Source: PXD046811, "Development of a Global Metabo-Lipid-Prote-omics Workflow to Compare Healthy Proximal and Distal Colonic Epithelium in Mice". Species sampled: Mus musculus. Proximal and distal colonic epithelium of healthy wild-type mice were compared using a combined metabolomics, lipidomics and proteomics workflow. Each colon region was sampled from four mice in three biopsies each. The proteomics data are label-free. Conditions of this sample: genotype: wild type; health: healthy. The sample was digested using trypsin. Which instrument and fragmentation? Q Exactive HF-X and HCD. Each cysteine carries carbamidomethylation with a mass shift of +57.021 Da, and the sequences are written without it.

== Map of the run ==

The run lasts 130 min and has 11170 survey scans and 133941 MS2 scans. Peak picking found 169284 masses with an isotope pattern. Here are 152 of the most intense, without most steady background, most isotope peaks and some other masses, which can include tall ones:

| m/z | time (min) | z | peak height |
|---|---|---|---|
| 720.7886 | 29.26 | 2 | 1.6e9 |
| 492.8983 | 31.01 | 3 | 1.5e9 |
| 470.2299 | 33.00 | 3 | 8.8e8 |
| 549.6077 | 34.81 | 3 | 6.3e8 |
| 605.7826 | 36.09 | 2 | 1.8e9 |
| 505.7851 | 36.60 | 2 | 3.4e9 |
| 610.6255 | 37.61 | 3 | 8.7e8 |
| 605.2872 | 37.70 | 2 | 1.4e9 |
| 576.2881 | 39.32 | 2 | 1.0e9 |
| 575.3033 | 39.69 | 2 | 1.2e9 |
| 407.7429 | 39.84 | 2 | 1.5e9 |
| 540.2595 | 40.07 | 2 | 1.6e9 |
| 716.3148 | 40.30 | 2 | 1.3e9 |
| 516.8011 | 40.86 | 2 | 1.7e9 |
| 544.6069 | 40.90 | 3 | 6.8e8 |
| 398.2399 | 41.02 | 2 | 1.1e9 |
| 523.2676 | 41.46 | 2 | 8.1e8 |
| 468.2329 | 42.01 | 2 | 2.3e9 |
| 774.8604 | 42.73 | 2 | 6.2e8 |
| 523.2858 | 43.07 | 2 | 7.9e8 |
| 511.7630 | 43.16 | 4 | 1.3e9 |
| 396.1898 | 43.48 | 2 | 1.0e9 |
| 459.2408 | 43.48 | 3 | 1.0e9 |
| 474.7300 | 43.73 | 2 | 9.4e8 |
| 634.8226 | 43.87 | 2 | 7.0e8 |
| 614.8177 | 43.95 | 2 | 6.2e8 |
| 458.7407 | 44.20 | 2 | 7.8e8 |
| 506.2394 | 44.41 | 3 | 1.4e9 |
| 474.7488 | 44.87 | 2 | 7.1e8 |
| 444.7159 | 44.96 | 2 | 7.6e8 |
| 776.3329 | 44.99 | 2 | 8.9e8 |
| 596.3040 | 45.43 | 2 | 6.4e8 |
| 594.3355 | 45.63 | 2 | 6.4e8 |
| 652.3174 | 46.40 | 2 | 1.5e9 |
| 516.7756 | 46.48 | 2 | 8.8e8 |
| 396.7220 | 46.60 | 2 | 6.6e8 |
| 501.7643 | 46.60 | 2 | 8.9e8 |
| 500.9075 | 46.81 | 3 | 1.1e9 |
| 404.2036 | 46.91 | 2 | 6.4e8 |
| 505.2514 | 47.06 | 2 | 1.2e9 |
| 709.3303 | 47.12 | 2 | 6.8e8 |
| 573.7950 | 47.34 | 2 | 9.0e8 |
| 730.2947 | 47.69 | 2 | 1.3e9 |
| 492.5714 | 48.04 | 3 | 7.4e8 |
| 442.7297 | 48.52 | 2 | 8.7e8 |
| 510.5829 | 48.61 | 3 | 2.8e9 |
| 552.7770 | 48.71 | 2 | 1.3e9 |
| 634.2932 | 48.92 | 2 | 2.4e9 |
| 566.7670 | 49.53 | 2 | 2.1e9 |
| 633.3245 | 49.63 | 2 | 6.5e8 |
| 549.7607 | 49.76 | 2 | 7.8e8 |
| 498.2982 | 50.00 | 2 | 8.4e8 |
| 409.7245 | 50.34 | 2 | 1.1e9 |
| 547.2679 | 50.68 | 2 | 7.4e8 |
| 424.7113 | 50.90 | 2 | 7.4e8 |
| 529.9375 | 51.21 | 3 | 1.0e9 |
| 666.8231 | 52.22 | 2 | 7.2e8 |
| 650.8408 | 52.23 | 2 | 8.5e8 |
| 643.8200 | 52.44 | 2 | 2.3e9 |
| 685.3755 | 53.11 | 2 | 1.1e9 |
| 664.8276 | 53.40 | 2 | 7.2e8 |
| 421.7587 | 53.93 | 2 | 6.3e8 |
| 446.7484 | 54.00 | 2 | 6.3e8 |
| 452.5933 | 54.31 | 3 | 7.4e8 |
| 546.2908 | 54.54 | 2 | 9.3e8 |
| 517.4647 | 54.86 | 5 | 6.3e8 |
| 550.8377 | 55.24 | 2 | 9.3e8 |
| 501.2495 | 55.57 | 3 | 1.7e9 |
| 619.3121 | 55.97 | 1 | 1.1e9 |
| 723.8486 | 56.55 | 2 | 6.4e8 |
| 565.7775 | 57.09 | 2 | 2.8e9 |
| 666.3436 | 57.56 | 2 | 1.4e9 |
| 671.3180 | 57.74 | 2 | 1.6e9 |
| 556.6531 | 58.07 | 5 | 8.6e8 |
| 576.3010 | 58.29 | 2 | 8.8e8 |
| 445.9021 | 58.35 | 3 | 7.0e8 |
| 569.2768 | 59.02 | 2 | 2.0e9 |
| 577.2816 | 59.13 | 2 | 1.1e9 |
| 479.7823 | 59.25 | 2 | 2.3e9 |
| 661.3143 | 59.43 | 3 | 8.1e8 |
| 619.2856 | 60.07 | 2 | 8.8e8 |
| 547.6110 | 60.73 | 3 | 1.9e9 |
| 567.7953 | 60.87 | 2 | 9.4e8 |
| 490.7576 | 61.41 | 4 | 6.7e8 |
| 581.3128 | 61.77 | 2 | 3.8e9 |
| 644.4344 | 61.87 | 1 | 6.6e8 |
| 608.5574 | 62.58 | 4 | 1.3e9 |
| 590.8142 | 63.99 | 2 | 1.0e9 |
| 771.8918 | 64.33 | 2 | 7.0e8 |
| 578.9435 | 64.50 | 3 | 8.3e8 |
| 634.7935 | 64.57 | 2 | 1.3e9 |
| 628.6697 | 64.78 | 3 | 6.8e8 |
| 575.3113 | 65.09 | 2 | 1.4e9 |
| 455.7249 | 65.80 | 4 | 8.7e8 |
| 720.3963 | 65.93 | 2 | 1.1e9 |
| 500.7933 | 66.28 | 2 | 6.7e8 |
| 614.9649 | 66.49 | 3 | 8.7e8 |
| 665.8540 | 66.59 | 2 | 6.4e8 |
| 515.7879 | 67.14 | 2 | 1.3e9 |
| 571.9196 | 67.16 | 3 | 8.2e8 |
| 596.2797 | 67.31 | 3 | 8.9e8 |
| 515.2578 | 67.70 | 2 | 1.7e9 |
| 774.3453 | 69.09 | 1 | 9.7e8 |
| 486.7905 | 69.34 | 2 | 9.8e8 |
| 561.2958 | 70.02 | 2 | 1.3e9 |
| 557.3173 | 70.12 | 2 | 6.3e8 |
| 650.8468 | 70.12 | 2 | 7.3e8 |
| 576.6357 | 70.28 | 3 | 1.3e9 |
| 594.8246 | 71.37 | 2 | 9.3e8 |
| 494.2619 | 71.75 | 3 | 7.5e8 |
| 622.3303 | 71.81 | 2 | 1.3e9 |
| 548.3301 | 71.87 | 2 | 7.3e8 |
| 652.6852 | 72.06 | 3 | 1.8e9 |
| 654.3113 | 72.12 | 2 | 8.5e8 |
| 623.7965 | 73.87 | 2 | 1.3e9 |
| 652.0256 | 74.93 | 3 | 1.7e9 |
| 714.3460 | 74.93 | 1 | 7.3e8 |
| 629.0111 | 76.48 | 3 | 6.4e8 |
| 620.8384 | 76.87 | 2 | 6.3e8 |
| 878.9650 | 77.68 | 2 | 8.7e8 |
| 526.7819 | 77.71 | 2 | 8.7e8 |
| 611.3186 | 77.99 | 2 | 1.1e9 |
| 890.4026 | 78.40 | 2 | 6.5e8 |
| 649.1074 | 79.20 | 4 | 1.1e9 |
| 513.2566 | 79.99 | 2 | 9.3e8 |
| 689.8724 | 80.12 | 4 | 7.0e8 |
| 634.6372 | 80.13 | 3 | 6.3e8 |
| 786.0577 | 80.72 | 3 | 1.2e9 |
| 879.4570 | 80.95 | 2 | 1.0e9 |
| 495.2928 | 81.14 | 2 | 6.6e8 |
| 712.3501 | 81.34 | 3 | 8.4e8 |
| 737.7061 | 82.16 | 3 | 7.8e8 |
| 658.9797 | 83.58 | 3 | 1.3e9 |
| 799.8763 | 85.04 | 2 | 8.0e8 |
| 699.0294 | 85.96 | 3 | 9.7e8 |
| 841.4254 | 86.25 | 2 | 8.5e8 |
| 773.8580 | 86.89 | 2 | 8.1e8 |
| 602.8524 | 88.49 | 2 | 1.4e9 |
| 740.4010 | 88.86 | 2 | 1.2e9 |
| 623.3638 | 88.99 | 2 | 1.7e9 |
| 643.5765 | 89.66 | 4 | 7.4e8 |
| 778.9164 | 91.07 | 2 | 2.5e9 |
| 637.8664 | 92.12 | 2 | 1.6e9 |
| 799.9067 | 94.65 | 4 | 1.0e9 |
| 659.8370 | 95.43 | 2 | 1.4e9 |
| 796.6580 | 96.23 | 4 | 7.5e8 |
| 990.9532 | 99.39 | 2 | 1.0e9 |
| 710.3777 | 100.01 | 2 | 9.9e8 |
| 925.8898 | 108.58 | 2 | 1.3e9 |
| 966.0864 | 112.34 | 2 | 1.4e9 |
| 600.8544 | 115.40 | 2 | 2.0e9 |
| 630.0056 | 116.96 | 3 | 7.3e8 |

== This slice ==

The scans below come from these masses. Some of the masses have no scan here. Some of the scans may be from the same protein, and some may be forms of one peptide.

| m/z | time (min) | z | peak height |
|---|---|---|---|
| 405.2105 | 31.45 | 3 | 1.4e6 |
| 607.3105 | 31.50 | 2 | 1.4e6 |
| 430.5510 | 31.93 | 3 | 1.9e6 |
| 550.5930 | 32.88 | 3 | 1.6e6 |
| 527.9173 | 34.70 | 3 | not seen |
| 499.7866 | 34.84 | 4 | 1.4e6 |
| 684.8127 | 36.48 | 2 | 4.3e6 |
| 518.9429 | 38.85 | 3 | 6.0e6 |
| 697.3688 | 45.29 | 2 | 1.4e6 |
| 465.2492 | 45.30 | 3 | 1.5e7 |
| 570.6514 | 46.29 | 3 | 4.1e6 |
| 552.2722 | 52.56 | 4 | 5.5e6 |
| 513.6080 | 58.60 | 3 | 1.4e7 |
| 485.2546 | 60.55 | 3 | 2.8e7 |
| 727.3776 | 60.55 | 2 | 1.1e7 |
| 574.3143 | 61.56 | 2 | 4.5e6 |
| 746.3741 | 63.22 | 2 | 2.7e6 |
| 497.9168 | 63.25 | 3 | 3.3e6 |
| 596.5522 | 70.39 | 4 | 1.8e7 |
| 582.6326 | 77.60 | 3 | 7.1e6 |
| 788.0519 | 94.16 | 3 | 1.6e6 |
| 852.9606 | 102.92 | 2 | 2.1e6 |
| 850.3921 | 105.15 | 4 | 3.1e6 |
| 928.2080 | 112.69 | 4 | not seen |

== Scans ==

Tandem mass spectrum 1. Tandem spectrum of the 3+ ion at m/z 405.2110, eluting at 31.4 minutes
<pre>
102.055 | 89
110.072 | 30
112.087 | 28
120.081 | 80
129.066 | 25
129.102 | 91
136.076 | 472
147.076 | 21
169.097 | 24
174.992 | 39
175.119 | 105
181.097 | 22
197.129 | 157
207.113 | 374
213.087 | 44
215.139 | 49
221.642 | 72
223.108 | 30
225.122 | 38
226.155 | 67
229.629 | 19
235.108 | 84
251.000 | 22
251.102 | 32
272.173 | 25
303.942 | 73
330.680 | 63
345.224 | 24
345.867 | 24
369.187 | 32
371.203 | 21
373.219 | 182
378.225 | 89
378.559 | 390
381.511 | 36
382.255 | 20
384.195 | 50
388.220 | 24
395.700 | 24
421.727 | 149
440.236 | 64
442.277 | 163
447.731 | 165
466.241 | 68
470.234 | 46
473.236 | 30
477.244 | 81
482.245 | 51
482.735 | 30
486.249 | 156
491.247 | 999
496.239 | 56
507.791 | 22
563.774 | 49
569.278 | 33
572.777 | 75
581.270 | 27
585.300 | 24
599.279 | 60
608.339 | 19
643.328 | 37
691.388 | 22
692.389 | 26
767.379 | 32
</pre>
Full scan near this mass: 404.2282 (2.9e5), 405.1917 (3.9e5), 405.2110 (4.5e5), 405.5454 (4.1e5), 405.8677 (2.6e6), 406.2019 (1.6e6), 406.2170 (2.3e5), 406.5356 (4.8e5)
Assigned peaks:
- 102.055: a1
- 112.087: R-NH3 immonium
- 175.119: y1
- 215.139: a2
- 225.122: b2-H2O
- 371.203: y6++
- 373.219: y3
- 421.727: y7++
- 470.234: y4-H2O
- 477.244: y8-H2O++
- 486.249: y8++
- 585.300: y5
Best candidate: ELETRPDPTR
Reliability: 99%

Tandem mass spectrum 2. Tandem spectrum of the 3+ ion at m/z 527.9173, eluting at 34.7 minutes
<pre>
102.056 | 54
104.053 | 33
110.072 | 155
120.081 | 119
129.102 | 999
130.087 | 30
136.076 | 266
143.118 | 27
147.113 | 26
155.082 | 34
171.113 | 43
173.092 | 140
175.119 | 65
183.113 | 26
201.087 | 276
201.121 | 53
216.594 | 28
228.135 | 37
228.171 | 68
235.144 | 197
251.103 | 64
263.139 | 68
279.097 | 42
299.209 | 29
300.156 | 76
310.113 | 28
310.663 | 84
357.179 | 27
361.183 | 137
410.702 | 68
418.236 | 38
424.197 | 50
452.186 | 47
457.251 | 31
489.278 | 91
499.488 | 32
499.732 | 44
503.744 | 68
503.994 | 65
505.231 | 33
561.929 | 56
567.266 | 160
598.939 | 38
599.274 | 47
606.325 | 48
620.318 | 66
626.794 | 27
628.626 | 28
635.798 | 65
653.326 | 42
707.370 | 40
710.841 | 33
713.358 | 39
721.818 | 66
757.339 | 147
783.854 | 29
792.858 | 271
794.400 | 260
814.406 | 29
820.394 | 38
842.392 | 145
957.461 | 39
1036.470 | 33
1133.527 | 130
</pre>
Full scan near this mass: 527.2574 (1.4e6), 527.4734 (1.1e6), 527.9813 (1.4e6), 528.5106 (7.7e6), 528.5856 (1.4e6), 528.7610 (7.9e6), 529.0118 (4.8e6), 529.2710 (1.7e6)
Assigned peaks:
- 102.056: E immonium
- 120.081: F immonium
- 129.102: y1-H2O
- 130.087: y1-NH3
- 147.113: y1
- 310.663: b6++
- 620.318: b6
- 757.339: y7-H2O
- 1036.470: b10
Best candidate: GTFGTRDAETDGPEK at M+1
Reliability: 30%

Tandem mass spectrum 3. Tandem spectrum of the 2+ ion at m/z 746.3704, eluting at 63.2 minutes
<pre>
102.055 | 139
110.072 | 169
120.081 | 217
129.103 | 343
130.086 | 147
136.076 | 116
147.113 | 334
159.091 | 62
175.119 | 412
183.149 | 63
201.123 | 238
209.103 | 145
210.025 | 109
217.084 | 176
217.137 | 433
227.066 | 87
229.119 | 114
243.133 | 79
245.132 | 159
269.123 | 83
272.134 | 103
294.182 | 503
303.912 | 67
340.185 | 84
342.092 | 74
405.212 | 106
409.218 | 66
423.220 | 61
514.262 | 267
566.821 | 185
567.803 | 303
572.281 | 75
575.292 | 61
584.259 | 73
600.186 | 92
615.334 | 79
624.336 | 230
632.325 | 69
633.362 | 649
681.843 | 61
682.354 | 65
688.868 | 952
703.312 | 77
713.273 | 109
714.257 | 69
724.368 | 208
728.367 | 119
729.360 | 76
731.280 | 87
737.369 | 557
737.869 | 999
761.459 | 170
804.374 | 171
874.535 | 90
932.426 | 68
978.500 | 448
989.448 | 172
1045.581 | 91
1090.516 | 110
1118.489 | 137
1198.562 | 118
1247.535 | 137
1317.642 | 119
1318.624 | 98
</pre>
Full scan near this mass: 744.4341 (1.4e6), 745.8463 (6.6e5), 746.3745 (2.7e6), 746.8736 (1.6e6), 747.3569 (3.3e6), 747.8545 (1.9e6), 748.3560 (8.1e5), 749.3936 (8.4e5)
Assigned peaks:
- 102.055: a1
- 120.081: F immonium
- 129.103: y1-H2O
- 130.086: y1-NH3
- 147.113: y1
- 217.084: a2
- 227.066: b2-H2O
- 243.133: int(LE)
- 294.182: y2
- 340.185: int(PLE)
- 342.092: b3-H2O
- 405.212: y3-H2O
- 423.220: y3
- 566.821: y10++
- 600.186: b6-H2O
- 615.334: y11-H2O++
- 624.336: y11++
- 633.362: y5
- 681.843: y12++
- 713.273: b7-H2O
- 714.257: b7-NH3
- 731.280: b7
- 737.369: prec-H2O++
- 761.459: y6
- 874.535: y7
- 1198.562: b11
Best candidate: EDDSGNLKPLEFK
Reliability: 99%

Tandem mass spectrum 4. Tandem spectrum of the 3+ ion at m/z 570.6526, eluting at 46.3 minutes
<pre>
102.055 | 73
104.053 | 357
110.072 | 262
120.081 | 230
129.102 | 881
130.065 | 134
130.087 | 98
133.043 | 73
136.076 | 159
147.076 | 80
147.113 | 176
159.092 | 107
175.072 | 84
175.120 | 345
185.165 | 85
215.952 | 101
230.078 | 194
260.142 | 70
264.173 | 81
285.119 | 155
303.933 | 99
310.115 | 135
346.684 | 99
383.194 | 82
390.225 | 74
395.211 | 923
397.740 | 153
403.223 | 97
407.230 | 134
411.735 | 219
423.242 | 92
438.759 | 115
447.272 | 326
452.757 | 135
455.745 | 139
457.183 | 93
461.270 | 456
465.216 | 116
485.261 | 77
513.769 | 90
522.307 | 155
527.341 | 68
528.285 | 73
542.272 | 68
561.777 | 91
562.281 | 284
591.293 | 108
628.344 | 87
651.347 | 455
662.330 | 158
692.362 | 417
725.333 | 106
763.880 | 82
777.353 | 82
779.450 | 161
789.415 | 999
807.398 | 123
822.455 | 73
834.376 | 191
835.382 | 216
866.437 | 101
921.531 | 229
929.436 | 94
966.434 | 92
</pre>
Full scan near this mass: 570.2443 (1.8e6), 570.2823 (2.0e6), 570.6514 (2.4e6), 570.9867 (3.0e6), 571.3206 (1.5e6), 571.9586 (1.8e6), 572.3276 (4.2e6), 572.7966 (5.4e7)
Assigned peaks:
- 102.055: E immonium
- 110.072: H immonium
- 129.102: b2++
- 130.087: y1-NH3
- 136.076: Y immonium
- 147.076: y2-NH3++
- 147.113: y1
- 159.092: W immonium
- 346.684: y6++
- 383.194: int(PPST)
- 395.211: y7++
- 403.223: b6-NH3++
- 407.230: y3
- 411.735: b6++
- 452.757: b7-NH3++
- 461.270: b7++
- 692.362: y6
- 789.415: y7
- 822.455: b6
- 921.531: b7
Best candidate: KKIHEWVPPSTPYK
Reliability: 90%

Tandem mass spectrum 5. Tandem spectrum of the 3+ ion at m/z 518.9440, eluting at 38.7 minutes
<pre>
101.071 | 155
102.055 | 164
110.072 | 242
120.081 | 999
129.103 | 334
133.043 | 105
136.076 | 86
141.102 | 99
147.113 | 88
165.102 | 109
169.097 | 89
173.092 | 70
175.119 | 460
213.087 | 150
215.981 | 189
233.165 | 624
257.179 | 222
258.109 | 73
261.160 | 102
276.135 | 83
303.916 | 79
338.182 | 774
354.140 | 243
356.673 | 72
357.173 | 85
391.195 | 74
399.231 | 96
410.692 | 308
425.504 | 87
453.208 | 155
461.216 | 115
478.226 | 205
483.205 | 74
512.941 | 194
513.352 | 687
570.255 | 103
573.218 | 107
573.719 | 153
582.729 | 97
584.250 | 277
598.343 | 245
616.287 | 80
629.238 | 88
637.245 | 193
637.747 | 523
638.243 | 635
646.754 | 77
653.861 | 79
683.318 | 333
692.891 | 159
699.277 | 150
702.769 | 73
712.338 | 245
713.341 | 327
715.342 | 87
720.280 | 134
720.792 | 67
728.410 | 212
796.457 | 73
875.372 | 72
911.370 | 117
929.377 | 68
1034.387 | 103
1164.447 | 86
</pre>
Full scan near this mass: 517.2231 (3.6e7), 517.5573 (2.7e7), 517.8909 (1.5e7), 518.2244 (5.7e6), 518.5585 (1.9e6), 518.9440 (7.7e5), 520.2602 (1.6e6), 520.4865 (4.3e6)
Assigned peaks:
- 102.055: a1
- 175.119: y1
- 213.087: b2-H2O
- 257.179: y4++
- 399.231: y10+++
- 512.941: prec-H2O+++
- 513.352: y4
- 598.343: y10++
- 653.861: y11-H2O++
- 911.370: b8-H2O
- 929.377: b8
Best candidate: ETEPKDDNLPIKR
Reliability: 90%
Further peaks fit a co-eluting peptide: DTHVMDYR, charge 2, m/z 518.73; its peaks: y2 338.182, b3 354.140, b4 453.208, b5 584.250, y5 683.318, b6 699.277

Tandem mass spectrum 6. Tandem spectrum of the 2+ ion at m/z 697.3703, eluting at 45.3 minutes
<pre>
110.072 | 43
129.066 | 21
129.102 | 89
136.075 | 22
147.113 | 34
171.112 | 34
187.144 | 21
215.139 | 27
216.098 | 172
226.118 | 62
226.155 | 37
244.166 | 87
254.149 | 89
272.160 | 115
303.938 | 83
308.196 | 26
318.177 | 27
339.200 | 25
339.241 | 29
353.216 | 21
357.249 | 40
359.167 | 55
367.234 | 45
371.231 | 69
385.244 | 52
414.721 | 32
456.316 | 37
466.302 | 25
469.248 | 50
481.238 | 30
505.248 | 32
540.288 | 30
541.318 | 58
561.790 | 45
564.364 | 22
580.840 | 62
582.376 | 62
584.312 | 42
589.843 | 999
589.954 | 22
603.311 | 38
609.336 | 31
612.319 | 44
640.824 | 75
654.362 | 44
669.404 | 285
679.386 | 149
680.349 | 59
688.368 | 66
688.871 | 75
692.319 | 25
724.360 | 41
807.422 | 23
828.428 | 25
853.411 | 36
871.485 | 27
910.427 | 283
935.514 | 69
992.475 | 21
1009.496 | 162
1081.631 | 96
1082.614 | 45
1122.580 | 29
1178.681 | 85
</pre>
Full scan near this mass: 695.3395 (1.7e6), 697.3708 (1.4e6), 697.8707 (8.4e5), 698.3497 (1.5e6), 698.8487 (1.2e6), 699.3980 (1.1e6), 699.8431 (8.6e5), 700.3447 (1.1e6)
Assigned peaks:
- 129.102: y1-H2O
- 136.075: Y immonium
- 147.113: y1
- 171.112: b2
- 244.166: a3
- 254.149: b3-H2O
- 272.160: b3
- 318.177: y3
- 357.249: a4
- 367.234: b4-H2O
- 371.231: int(GTLV)
- 385.244: b4
- 466.302: b5-H2O
- 481.238: y4
- 505.248: y9++
- 561.790: y10++
- 603.311: y11-H2O++
- 609.336: y5
- 612.319: y11++
- 640.824: y12++
- 688.368: prec-H2O++
- 688.871: prec-H2O++ iso1
- 724.360: y6
- 853.411: y7
- 910.427: y8
- 992.475: y9-NH3
- 1009.496: y9
- 1122.580: y10
Best candidate: IGTLVGEDKYGNK
Reliability: 99%

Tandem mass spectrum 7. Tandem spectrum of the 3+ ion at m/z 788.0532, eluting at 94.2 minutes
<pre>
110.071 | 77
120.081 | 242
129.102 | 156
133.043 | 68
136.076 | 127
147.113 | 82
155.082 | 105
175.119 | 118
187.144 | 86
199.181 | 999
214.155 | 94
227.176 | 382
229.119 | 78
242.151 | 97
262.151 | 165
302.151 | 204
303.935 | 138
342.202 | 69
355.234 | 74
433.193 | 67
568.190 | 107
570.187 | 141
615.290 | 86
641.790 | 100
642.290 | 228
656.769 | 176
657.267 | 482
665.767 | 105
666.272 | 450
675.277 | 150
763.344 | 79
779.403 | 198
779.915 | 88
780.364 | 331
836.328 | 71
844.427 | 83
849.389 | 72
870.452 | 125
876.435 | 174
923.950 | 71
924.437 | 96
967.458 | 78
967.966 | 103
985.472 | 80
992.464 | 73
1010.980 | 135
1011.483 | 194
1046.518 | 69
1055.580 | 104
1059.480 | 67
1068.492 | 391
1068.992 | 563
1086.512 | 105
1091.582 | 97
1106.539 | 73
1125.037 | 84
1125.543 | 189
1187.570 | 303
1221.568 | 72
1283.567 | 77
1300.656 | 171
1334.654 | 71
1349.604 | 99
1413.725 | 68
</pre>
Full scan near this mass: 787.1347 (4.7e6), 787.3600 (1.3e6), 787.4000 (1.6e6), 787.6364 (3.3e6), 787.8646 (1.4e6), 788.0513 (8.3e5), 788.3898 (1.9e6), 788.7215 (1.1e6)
Assigned peaks:
- 120.081: F immonium
- 129.102: y1-H2O
- 133.043: C(cam) immonium
- 136.076: Y immonium
- 147.113: y1
- 199.181: a2
- 227.176: b2
- 342.202: b3
- 836.328: b7
- 870.452: y7
- 923.950: y15++
- 967.458: y16++
- 967.966: y16++ iso1
- 985.472: y8
- 1010.980: y17++
- 1011.483: y17++ iso1
- 1059.480: y18-H2O++
- 1068.492: y18++
- 1068.992: y18++ iso1
- 1086.512: y9
- 1125.037: y19++
- 1125.543: y19++ iso1
- 1187.570: y10
- 1300.656: y11
- 1413.725: y12
Best candidate: ILDSSCCLLITTDAFYRGEK
Reliability: 99%

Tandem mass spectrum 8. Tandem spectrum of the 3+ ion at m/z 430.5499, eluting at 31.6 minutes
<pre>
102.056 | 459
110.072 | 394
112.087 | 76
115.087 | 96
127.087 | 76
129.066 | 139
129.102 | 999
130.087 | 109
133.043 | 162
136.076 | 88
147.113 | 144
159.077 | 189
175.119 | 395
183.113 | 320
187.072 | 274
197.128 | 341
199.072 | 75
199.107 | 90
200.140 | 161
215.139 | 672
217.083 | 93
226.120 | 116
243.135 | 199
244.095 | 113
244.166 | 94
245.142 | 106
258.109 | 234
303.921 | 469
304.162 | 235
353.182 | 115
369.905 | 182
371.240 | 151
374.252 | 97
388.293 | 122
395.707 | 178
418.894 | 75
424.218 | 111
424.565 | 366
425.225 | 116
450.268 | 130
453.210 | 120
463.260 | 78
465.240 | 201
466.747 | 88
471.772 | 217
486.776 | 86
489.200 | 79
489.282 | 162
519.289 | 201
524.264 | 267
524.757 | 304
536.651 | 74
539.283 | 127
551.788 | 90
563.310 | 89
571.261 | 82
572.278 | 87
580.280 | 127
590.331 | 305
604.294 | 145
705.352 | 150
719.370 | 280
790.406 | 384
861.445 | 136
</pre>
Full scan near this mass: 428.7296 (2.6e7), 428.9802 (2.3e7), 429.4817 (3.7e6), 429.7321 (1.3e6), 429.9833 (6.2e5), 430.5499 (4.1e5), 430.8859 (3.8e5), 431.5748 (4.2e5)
Assigned peaks:
- 102.056: E immonium
- 112.087: R-NH3 immonium
- 175.119: y1
- 215.139: a2
- 243.135: b2
- 258.109: int(DAA)
- 304.162: y2
- 395.707: y7++
- 466.747: y9++
- 519.289: y4
- 524.264: y10++
- 590.331: y5
- 719.370: y6
- 790.406: y7
- 861.445: y8
Best candidate: LEDAAAEASKER
Reliability: 99%

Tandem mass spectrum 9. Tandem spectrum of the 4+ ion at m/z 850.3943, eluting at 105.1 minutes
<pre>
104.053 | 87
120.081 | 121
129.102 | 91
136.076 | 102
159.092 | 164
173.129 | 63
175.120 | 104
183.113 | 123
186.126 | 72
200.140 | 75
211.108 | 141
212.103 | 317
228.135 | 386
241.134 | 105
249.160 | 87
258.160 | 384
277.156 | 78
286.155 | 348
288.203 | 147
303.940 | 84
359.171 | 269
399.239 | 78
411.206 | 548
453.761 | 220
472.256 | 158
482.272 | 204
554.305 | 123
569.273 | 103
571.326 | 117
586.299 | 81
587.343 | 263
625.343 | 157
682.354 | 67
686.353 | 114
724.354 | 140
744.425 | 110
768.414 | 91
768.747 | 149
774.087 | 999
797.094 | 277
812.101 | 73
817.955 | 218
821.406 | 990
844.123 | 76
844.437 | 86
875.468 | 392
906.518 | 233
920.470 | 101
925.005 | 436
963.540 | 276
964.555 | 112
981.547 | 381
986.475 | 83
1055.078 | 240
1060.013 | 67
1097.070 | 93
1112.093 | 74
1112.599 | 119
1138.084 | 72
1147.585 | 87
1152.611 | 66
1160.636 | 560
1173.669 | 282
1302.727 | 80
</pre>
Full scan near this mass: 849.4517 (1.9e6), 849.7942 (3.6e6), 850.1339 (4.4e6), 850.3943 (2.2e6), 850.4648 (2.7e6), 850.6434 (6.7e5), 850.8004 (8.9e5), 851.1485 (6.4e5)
Assigned peaks:
- 104.053: M immonium
- 120.081: F immonium
- 136.076: Y immonium
- 159.092: W immonium
- 175.120: y1
- 258.160: a2
- 286.155: b2
- 399.239: b3
- 411.206: y6++
- 724.354: y5
- 821.406: y6
- 920.470: y7
Best candidate: WVIYTTEMN[+0.9840]GKNTFWDVDGSMVPPEWHR at M+2
Reliability: 45%
Other possibilities: WVIYTTEMNGKN[+0.9840]TFWDVDGSMVPPEWHR at M+2, probability 10%

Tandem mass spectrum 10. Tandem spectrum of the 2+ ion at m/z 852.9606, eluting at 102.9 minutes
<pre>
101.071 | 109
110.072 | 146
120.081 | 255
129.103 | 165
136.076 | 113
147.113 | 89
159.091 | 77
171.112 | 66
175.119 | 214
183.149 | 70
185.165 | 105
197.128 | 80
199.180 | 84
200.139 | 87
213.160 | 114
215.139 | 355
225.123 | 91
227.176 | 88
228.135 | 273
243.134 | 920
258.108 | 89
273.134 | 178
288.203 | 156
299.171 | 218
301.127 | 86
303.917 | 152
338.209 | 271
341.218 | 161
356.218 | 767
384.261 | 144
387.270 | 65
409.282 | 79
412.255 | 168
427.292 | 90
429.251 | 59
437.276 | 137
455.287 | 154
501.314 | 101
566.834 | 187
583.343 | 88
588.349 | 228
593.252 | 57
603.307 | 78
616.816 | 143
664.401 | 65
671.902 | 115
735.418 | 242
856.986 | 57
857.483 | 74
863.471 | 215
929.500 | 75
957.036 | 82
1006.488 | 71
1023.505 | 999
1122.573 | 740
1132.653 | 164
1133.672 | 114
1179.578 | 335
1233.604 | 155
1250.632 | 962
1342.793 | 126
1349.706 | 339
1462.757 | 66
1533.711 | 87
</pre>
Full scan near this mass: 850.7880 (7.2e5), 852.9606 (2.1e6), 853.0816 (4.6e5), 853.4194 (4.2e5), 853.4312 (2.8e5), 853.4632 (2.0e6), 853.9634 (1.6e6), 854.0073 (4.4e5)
Assigned peaks:
- 101.071: Q immonium
- 120.081: F immonium
- 175.119: y1
- 185.165: int(LV-CO)
- 199.180: int(LL-CO)
- 200.139: int(VQ-CO)
- 213.160: int(LV)
- 215.139: a2
- 225.123: b2-H2O
- 227.176: int(LL)
- 228.135: int(VQ)
- 243.134: b2
- 288.203: y2
- 338.209: b3-H2O
- 341.218: int(LVQ)
- 356.218: b3
- 387.270: y3
- 427.292: a4
- 437.276: b4-H2O
- 455.287: b4
- 501.314: y4
- 583.343: b5
- 588.349: y5
- 616.816: y10-H2O++
- 664.401: b6-H2O
- 735.418: y6
- 863.471: y7
- 1006.488: y8-NH3
- 1023.505: y8
- 1122.573: y9
- 1233.604: y10-NH3
- 1250.632: y10
- 1349.706: y11
Best candidate: ELLVQVCQFSNVLR
Reliability: 99%

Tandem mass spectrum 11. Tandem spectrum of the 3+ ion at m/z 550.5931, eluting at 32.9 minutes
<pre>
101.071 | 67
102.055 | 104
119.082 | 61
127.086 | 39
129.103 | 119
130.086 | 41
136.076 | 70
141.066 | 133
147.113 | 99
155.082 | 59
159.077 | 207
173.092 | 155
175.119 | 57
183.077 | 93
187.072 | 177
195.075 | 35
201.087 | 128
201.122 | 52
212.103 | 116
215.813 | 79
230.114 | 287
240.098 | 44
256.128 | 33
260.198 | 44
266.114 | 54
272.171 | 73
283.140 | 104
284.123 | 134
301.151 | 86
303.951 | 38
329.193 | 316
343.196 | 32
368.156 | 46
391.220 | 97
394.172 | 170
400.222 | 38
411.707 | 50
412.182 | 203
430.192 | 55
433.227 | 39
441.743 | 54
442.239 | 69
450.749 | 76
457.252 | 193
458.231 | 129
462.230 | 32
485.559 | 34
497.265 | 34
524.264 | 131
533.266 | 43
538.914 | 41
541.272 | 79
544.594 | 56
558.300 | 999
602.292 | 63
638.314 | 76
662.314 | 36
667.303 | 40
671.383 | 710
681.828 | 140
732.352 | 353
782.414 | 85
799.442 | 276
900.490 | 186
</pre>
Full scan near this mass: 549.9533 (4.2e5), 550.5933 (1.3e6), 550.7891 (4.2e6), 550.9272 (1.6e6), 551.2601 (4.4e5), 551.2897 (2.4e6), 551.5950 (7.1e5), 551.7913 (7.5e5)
Assigned peaks:
- 102.055: E immonium
- 129.103: y1-H2O
- 130.086: y1-NH3
- 147.113: y1
- 159.077: a2
- 187.072: b2
- 260.198: y2
- 544.594: prec-H2O+++
- 638.314: y11++
- 681.828: y12++
- 732.352: y13++
Best candidate: GETSGRVDDNEETIK
Reliability: 85%
Further peaks fit a co-eluting peptide: EATQITQGPR, charge 2, m/z 550.79; its peaks: y1 175.119, b2 201.087, y2 272.171, y3 329.193, b4 430.192, y4 457.252, y5 558.300, y6 671.383, y7 799.442, y8 900.490

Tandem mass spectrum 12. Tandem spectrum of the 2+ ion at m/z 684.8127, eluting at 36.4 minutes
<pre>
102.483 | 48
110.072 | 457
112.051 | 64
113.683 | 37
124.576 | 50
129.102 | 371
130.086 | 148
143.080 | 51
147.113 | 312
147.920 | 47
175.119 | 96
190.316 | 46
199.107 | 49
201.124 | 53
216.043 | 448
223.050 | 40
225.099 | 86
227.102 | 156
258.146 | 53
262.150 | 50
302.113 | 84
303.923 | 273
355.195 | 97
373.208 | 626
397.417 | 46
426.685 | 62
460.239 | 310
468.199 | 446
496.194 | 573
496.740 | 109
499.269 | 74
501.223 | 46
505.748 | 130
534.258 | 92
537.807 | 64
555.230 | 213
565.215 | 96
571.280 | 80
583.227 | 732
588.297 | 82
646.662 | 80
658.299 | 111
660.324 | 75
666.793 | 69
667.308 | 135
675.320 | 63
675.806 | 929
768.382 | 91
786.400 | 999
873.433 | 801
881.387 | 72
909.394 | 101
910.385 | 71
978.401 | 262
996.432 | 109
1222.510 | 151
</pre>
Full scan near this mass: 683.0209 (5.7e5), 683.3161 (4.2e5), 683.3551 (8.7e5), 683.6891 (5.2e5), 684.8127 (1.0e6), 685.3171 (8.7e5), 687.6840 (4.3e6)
Assigned peaks:
- 110.072: H immonium
- 129.102: y1-H2O
- 130.086: y1-NH3
- 147.113: y1
- 199.107: int(PT)
- 225.099: int(HS)
- 227.102: int(PE)
- 258.146: y2-H2O
- 302.113: b3
- 355.195: y3-H2O
- 373.208: y3
- 460.239: y4
- 468.199: a5
- 496.194: b5
- 496.740: y9-H2O++
- 505.748: y9++
- 534.258: y10++
- 555.230: a6
- 565.215: b6-H2O
- 571.280: y5-NH3
- 583.227: b6
- 588.297: y5
- 675.806: prec-H2O++
- 768.382: y7-H2O
- 786.400: y7
- 873.433: y8
- 881.387: a9
- 909.394: b9
- 978.401: b10-H2O
- 1222.510: b12
Best candidate: FN[-17.0265]GGHSPTQSPEK
Reliability: 70%

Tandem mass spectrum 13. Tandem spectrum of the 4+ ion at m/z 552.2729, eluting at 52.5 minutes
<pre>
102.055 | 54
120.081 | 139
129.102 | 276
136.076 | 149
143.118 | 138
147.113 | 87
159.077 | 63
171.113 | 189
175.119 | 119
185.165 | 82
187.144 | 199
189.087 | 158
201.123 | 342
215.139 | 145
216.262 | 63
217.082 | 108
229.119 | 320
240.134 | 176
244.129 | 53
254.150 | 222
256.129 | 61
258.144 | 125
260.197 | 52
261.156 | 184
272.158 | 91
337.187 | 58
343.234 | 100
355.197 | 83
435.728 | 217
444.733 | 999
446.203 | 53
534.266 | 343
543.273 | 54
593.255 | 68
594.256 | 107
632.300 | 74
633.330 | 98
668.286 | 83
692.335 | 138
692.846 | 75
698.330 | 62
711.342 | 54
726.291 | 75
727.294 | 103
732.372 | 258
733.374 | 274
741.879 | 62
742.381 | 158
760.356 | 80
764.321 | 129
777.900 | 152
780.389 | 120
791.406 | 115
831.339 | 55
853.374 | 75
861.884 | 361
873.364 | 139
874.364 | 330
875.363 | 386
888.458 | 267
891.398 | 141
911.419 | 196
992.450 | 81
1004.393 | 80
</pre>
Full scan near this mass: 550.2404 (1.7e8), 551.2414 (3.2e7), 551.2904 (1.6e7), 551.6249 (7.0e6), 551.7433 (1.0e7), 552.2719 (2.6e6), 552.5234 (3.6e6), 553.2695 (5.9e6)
Relative to scan 6, the neutral mass is about 812.34 Da heavier. Shared peaks include that scan's b2, b3 and y1. Shifted by that mass, divided by the ion's charge: scan 6's y9++ to 911.419 (y15++ here).
Assigned peaks:
- 102.055: E immonium
- 129.102: y1-H2O
- 136.076: Y immonium
- 143.118: a2
- 147.113: y1
- 171.113: b2
- 244.129: y2-NH3
- 254.150: b3-H2O
- 261.156: y2
- 272.158: b3
- 668.286: y5
- 698.330: y18+++
- 711.342: y11++
- 831.339: y6
- 853.374: y14-NH3++
- 861.884: y14++
- 911.419: y15++
Best candidate: IGTLVGEDKYGNKYYEDNK
Reliability: 99%

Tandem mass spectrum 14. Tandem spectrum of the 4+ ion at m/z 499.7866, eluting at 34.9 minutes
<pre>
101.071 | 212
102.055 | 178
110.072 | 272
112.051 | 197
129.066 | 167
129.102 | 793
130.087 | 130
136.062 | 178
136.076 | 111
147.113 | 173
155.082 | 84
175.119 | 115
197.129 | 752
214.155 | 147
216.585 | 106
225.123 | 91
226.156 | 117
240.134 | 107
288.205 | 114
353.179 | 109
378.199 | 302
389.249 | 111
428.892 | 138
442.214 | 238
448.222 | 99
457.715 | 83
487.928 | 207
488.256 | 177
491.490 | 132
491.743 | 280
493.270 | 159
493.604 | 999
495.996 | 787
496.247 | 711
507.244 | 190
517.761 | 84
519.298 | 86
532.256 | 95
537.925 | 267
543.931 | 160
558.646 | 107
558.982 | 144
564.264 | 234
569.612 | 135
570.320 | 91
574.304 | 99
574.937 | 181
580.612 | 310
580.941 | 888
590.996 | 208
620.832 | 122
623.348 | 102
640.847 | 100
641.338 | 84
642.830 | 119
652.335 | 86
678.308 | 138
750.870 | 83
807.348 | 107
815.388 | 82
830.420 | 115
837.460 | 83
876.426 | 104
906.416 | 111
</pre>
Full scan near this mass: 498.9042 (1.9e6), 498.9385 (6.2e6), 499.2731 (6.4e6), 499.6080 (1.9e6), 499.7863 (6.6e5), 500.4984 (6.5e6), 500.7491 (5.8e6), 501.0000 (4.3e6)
Assigned peaks:
- 102.055: E immonium
- 129.102: y1-H2O
- 130.087: y1-NH3
- 147.113: y1
- 226.156: b2
- 558.646: y17+++
- 558.982: y17+++ iso1
- 590.996: y18+++
- 623.348: y19+++
- 640.847: y13++
- 830.420: y8
- 837.460: y17++
Best candidate: KPPPPAKGPAPKPDLSAAEK
Reliability: 90%
Further peaks fit a co-eluting peptide: QIQESEHIKVENGESGSK, charge 4, m/z 500.50; its peaks: y4 378.199, y5 507.244, y6 564.264, y7 678.308, y8 807.348, y9 906.416

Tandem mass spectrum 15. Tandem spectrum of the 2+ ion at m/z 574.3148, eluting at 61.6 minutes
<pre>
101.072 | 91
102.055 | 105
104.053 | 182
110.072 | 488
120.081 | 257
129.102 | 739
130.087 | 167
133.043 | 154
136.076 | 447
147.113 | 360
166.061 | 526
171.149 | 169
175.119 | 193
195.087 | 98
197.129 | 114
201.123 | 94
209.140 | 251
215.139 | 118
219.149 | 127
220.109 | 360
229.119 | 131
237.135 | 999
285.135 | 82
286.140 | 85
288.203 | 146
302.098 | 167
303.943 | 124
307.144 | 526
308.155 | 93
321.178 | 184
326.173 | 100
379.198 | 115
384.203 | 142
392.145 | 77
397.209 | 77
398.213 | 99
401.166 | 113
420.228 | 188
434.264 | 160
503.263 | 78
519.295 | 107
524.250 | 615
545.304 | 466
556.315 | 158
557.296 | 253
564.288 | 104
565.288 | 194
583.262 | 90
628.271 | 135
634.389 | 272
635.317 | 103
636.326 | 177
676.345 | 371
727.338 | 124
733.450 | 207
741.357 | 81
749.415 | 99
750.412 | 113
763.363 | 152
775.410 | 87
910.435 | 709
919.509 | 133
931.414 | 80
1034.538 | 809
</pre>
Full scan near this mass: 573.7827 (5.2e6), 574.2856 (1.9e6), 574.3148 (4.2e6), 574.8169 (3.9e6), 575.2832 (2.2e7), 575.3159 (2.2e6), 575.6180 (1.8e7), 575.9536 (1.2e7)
Assigned peaks:
- 102.055: E immonium
- 129.102: y1-H2O
- 130.087: y1-NH3
- 147.113: y1
- 201.123: a2
- 229.119: b2
- 286.140: b3
- 321.178: y3
- 434.264: y4
- 733.450: y7
- 919.509: y9
- 1034.538: y10
Best candidate: IN[+0.9840]GEVSIISSK
Reliability: 99%

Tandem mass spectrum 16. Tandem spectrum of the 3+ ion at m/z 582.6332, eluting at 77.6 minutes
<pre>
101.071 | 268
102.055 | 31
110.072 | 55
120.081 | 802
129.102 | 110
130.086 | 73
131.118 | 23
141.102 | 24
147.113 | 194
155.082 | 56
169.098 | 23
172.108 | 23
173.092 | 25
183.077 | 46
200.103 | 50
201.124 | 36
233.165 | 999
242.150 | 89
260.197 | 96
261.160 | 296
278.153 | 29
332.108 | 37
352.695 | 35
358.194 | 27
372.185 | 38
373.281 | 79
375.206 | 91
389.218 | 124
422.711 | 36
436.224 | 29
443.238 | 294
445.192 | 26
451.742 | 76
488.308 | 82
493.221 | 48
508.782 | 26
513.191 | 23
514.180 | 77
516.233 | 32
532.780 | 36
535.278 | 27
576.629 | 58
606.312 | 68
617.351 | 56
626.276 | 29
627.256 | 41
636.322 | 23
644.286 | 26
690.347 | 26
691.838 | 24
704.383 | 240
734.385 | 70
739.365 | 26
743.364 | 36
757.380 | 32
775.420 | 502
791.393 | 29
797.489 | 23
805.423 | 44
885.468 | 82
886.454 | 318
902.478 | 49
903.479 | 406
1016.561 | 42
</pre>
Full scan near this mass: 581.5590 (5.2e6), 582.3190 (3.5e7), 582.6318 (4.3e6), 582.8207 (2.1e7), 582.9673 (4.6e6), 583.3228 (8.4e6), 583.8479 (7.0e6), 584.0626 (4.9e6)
Assigned peaks:
- 101.071: a1
- 102.055: E immonium
- 110.072: H immonium
- 129.102: y1-H2O
- 130.086: y1-NH3
- 147.113: y1
- 261.160: y2
- 352.695: b6++
- 422.711: y6++
- 451.742: b8++
- 576.629: prec-H2O+++
- 704.383: b6
- 743.364: b12++
- 791.393: b13-H2O++
- 805.423: b7
- 902.478: b8
Best candidate: QHVEPLTPPWHYNK
Reliability: 45%
Further peaks fit a co-eluting peptide: FLQASEDLLK, charge 2, m/z 582.32; its peaks: y2 260.197, y3 373.281, b3 389.218, y4 488.308, y5 617.351, y7 775.420, y8 903.479, y9 1016.561

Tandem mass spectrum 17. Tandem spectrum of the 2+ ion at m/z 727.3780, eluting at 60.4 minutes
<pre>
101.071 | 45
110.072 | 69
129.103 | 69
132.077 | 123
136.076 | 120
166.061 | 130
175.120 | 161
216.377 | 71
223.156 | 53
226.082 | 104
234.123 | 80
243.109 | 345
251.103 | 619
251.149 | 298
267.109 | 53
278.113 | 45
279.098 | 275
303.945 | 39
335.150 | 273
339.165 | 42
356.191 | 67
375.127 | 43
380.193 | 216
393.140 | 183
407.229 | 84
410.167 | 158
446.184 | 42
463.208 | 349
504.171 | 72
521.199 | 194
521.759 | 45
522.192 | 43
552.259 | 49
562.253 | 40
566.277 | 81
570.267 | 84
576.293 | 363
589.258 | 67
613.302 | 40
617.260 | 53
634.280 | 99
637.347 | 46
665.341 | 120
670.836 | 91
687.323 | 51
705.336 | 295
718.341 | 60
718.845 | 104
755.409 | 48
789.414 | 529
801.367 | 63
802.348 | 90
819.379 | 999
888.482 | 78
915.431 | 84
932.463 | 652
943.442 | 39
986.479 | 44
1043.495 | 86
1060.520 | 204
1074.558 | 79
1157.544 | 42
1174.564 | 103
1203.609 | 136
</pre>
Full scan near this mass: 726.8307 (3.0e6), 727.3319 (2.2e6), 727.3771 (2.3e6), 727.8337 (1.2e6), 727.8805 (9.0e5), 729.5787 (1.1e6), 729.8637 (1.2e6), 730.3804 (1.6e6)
Relative to scan 4, this peptide measures about 256.19 Da lighter. The peaks in common include scan 4's y3 and y7. Shifted by that mass: that scan's b7 to 665.341 (b5 here).
Assigned peaks:
- 110.072: H immonium
- 129.103: y1-H2O
- 136.076: Y immonium
- 223.156: a2
- 251.149: b2
- 380.193: b3
- 407.229: y3
- 552.259: int(HEWV)
- 566.277: b4
- 637.347: a5
- 665.341: b5
- 670.836: y11++
- 789.414: y7
- 888.482: y8
- 1074.558: y9
- 1203.609: y10
Best candidate: IHEWVPPSTPYK
Reliability: 99%
Further peaks fit a co-eluting peptide: DYNQLNELQCR, charge 2, m/z 726.83; its peaks: y1 175.120, b2 279.098, y2 335.150, b3 393.140, y3 463.208, b4 521.199, y4 576.293, b5 634.280, y5 705.336, y6 819.379, y7 932.463, y8 1060.520, y9 1174.564

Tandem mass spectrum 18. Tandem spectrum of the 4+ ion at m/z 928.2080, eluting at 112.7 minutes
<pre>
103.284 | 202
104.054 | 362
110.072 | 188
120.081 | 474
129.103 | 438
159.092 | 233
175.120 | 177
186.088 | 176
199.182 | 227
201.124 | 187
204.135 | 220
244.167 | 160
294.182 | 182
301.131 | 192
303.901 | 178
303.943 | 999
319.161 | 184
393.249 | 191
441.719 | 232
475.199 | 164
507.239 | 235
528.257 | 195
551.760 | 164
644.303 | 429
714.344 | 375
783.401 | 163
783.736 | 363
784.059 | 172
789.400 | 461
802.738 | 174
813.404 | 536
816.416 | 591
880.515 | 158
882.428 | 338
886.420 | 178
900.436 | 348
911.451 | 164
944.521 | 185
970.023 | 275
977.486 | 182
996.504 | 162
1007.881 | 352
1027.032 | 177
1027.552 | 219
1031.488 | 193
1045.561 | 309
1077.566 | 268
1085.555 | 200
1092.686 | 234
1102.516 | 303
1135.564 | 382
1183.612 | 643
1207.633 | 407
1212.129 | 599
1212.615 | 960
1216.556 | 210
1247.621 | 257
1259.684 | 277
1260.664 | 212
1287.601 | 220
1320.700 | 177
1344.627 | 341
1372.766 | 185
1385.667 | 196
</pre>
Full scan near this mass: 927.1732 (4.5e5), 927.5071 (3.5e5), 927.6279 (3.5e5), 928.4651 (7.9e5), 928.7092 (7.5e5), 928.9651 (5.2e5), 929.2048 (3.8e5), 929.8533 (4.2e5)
Assigned peaks:
- 104.054: M immonium
- 110.072: H immonium
- 120.081: F immonium
- 129.103: y1-H2O
- 159.092: W immonium
- 186.088: int(AN)
- 204.135: y2
- 301.131: b2
- 319.161: y3
- 441.719: b8-H2O++
- 507.239: b9-H2O++
- 528.257: b5
- 551.760: b10++
- 644.303: b12++
- 714.344: b6
- 789.400: y21+++
- 813.404: b7
- 816.416: y7
- 882.428: b8-H2O
- 900.436: b8
- 944.521: y8
- 970.023: y17++
- 1027.032: y18++
- 1027.552: y9-H2O
- 1031.488: b9
- 1045.561: y9
- 1077.566: y19++
- 1102.516: b10
- 1183.612: y21++
- 1212.129: y22++
- 1216.556: b11
- 1247.621: y23++
- 1259.684: y11
- 1287.601: b12
- 1344.627: b13
- 1372.766: y12
Best candidate: HYGIGWVSMANAGPDTNGSQFFITLTKPTWLDGK
Reliability: 99%

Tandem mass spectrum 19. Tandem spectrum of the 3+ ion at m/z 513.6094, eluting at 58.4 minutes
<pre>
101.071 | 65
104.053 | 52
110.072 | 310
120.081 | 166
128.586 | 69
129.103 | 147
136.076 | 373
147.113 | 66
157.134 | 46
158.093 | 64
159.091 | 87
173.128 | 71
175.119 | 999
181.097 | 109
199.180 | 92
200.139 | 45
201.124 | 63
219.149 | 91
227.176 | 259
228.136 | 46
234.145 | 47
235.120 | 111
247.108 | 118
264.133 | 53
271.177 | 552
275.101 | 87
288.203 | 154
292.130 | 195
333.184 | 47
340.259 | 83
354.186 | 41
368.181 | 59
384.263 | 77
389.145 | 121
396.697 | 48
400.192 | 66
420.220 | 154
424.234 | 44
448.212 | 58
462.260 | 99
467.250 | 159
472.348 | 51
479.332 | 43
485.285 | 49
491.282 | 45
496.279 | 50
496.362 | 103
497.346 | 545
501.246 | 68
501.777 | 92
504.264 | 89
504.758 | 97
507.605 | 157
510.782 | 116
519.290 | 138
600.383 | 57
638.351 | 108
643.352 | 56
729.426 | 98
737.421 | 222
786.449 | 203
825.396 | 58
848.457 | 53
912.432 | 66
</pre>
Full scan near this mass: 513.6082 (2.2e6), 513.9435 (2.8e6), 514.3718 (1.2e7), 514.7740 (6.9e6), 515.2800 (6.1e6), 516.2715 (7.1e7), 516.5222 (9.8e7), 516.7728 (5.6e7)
Assigned peaks:
- 101.071: a1
- 110.072: H immonium
- 136.076: Y immonium
- 158.093: y1-NH3
- 175.119: y1
- 200.139: int(NI-CO)
- 228.136: int(NI)
- 235.120: int(PH)
- 264.133: a2
- 275.101: b2-NH3
- 292.130: b2
- 368.181: b6-H2O++
- 389.145: b3-NH3
- 396.697: b7-H2O++
- 420.220: y4
- 462.260: y9++
- 501.246: b4-H2O
- 501.777: y10-H2O++
- 507.605: prec-H2O+++
- 510.782: y10++
- 519.290: y5
- 729.426: y7
- 786.449: y8
Best candidate: QYNIPHGPIVGSTR
Reliability: 99%

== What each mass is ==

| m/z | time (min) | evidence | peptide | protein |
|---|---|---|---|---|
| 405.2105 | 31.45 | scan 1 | ELETRPDPTR | Myd88 |
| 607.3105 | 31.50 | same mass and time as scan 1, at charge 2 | ELETRPDPTR | Myd88 |
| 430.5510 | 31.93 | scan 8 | LEDAAAEASKER | Cdc42bpb |
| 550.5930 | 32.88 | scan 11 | GETSGRVDDNEETIK | Ak1 |
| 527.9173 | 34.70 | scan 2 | GTFGTRDAETDGPEK at M+1 (only a guess) | Pum2, if the peptide is right |
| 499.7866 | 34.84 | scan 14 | KPPPPAKGPAPKPDLSAAEK | Cd2ap |
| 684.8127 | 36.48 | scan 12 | FN[-17.0265]GGHSPTQSPEK (uncertain) | Cd2ap, if the peptide is right |
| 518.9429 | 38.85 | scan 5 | ETEPKDDNLPIKR | Cd2ap |
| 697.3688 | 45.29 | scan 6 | IGTLVGEDKYGNK | Ndufa12 |
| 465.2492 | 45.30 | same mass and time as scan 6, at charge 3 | IGTLVGEDKYGNK | Ndufa12 |
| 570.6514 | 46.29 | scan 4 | KKIHEWVPPSTPYK | Ndufa12 |
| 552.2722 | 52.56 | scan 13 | IGTLVGEDKYGNKYYEDNK | Ndufa12 |
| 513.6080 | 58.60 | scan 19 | QYNIPHGPIVGSTR | Emd |
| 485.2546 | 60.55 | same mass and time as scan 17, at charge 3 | IHEWVPPSTPYK | Ndufa12 |
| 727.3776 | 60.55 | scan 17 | IHEWVPPSTPYK | Ndufa12 |
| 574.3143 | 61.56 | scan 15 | IN[+0.9840]GEVSIISSK | Cd2ap |
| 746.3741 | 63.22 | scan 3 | EDDSGNLKPLEFK | Cd2ap |
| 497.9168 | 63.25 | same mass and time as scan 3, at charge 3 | EDDSGNLKPLEFK | Cd2ap |
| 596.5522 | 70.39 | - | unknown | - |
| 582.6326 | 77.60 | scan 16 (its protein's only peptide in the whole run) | QHVEPLTPPWHYNK (only a guess) | Clcn3, if the peptide is right (rests on one peptide) |
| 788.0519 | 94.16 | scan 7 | ILDSSCCLLITTDAFYRGEK | Acss2 |
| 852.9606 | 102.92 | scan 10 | ELLVQVCQFSNVLR | Acss2 |
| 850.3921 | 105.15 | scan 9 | WVIYTTEMN[+0.9840]GKNTFWDVDGSMVPPEWHR at M+2 (only a guess) | Ndufa12, if the peptide is right |
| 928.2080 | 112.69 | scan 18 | HYGIGWVSMANAGPDTNGSQFFITLTKPTWLDGK | Ppic |

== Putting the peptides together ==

- Scans 3, 5, 14 and 15: 4 peptides of CD2-associated protein (Cd2ap, Q9JLQ0). These scans cover residues 60-72, 340-359, 426-436 and 524-536 of its 637 residues. Scan 12 may belong here too.
- Scans 4, 6, 13 and 17: 4 peptides of NADH dehydrogenase [ubiquinone] 1 alpha subcomplex subunit 12 (Ndufa12, Q7TMF3). These scans cover residues 35-53 and 132-145 of its 145 residues. Scan 9 may belong here too.
- Scans 7 and 10: 2 peptides of Acetyl-coenzyme A synthetase, cytoplasmic (Acss2, Q9QXG4). These scans cover residues 140-153 and 203-222 of its 701 residues.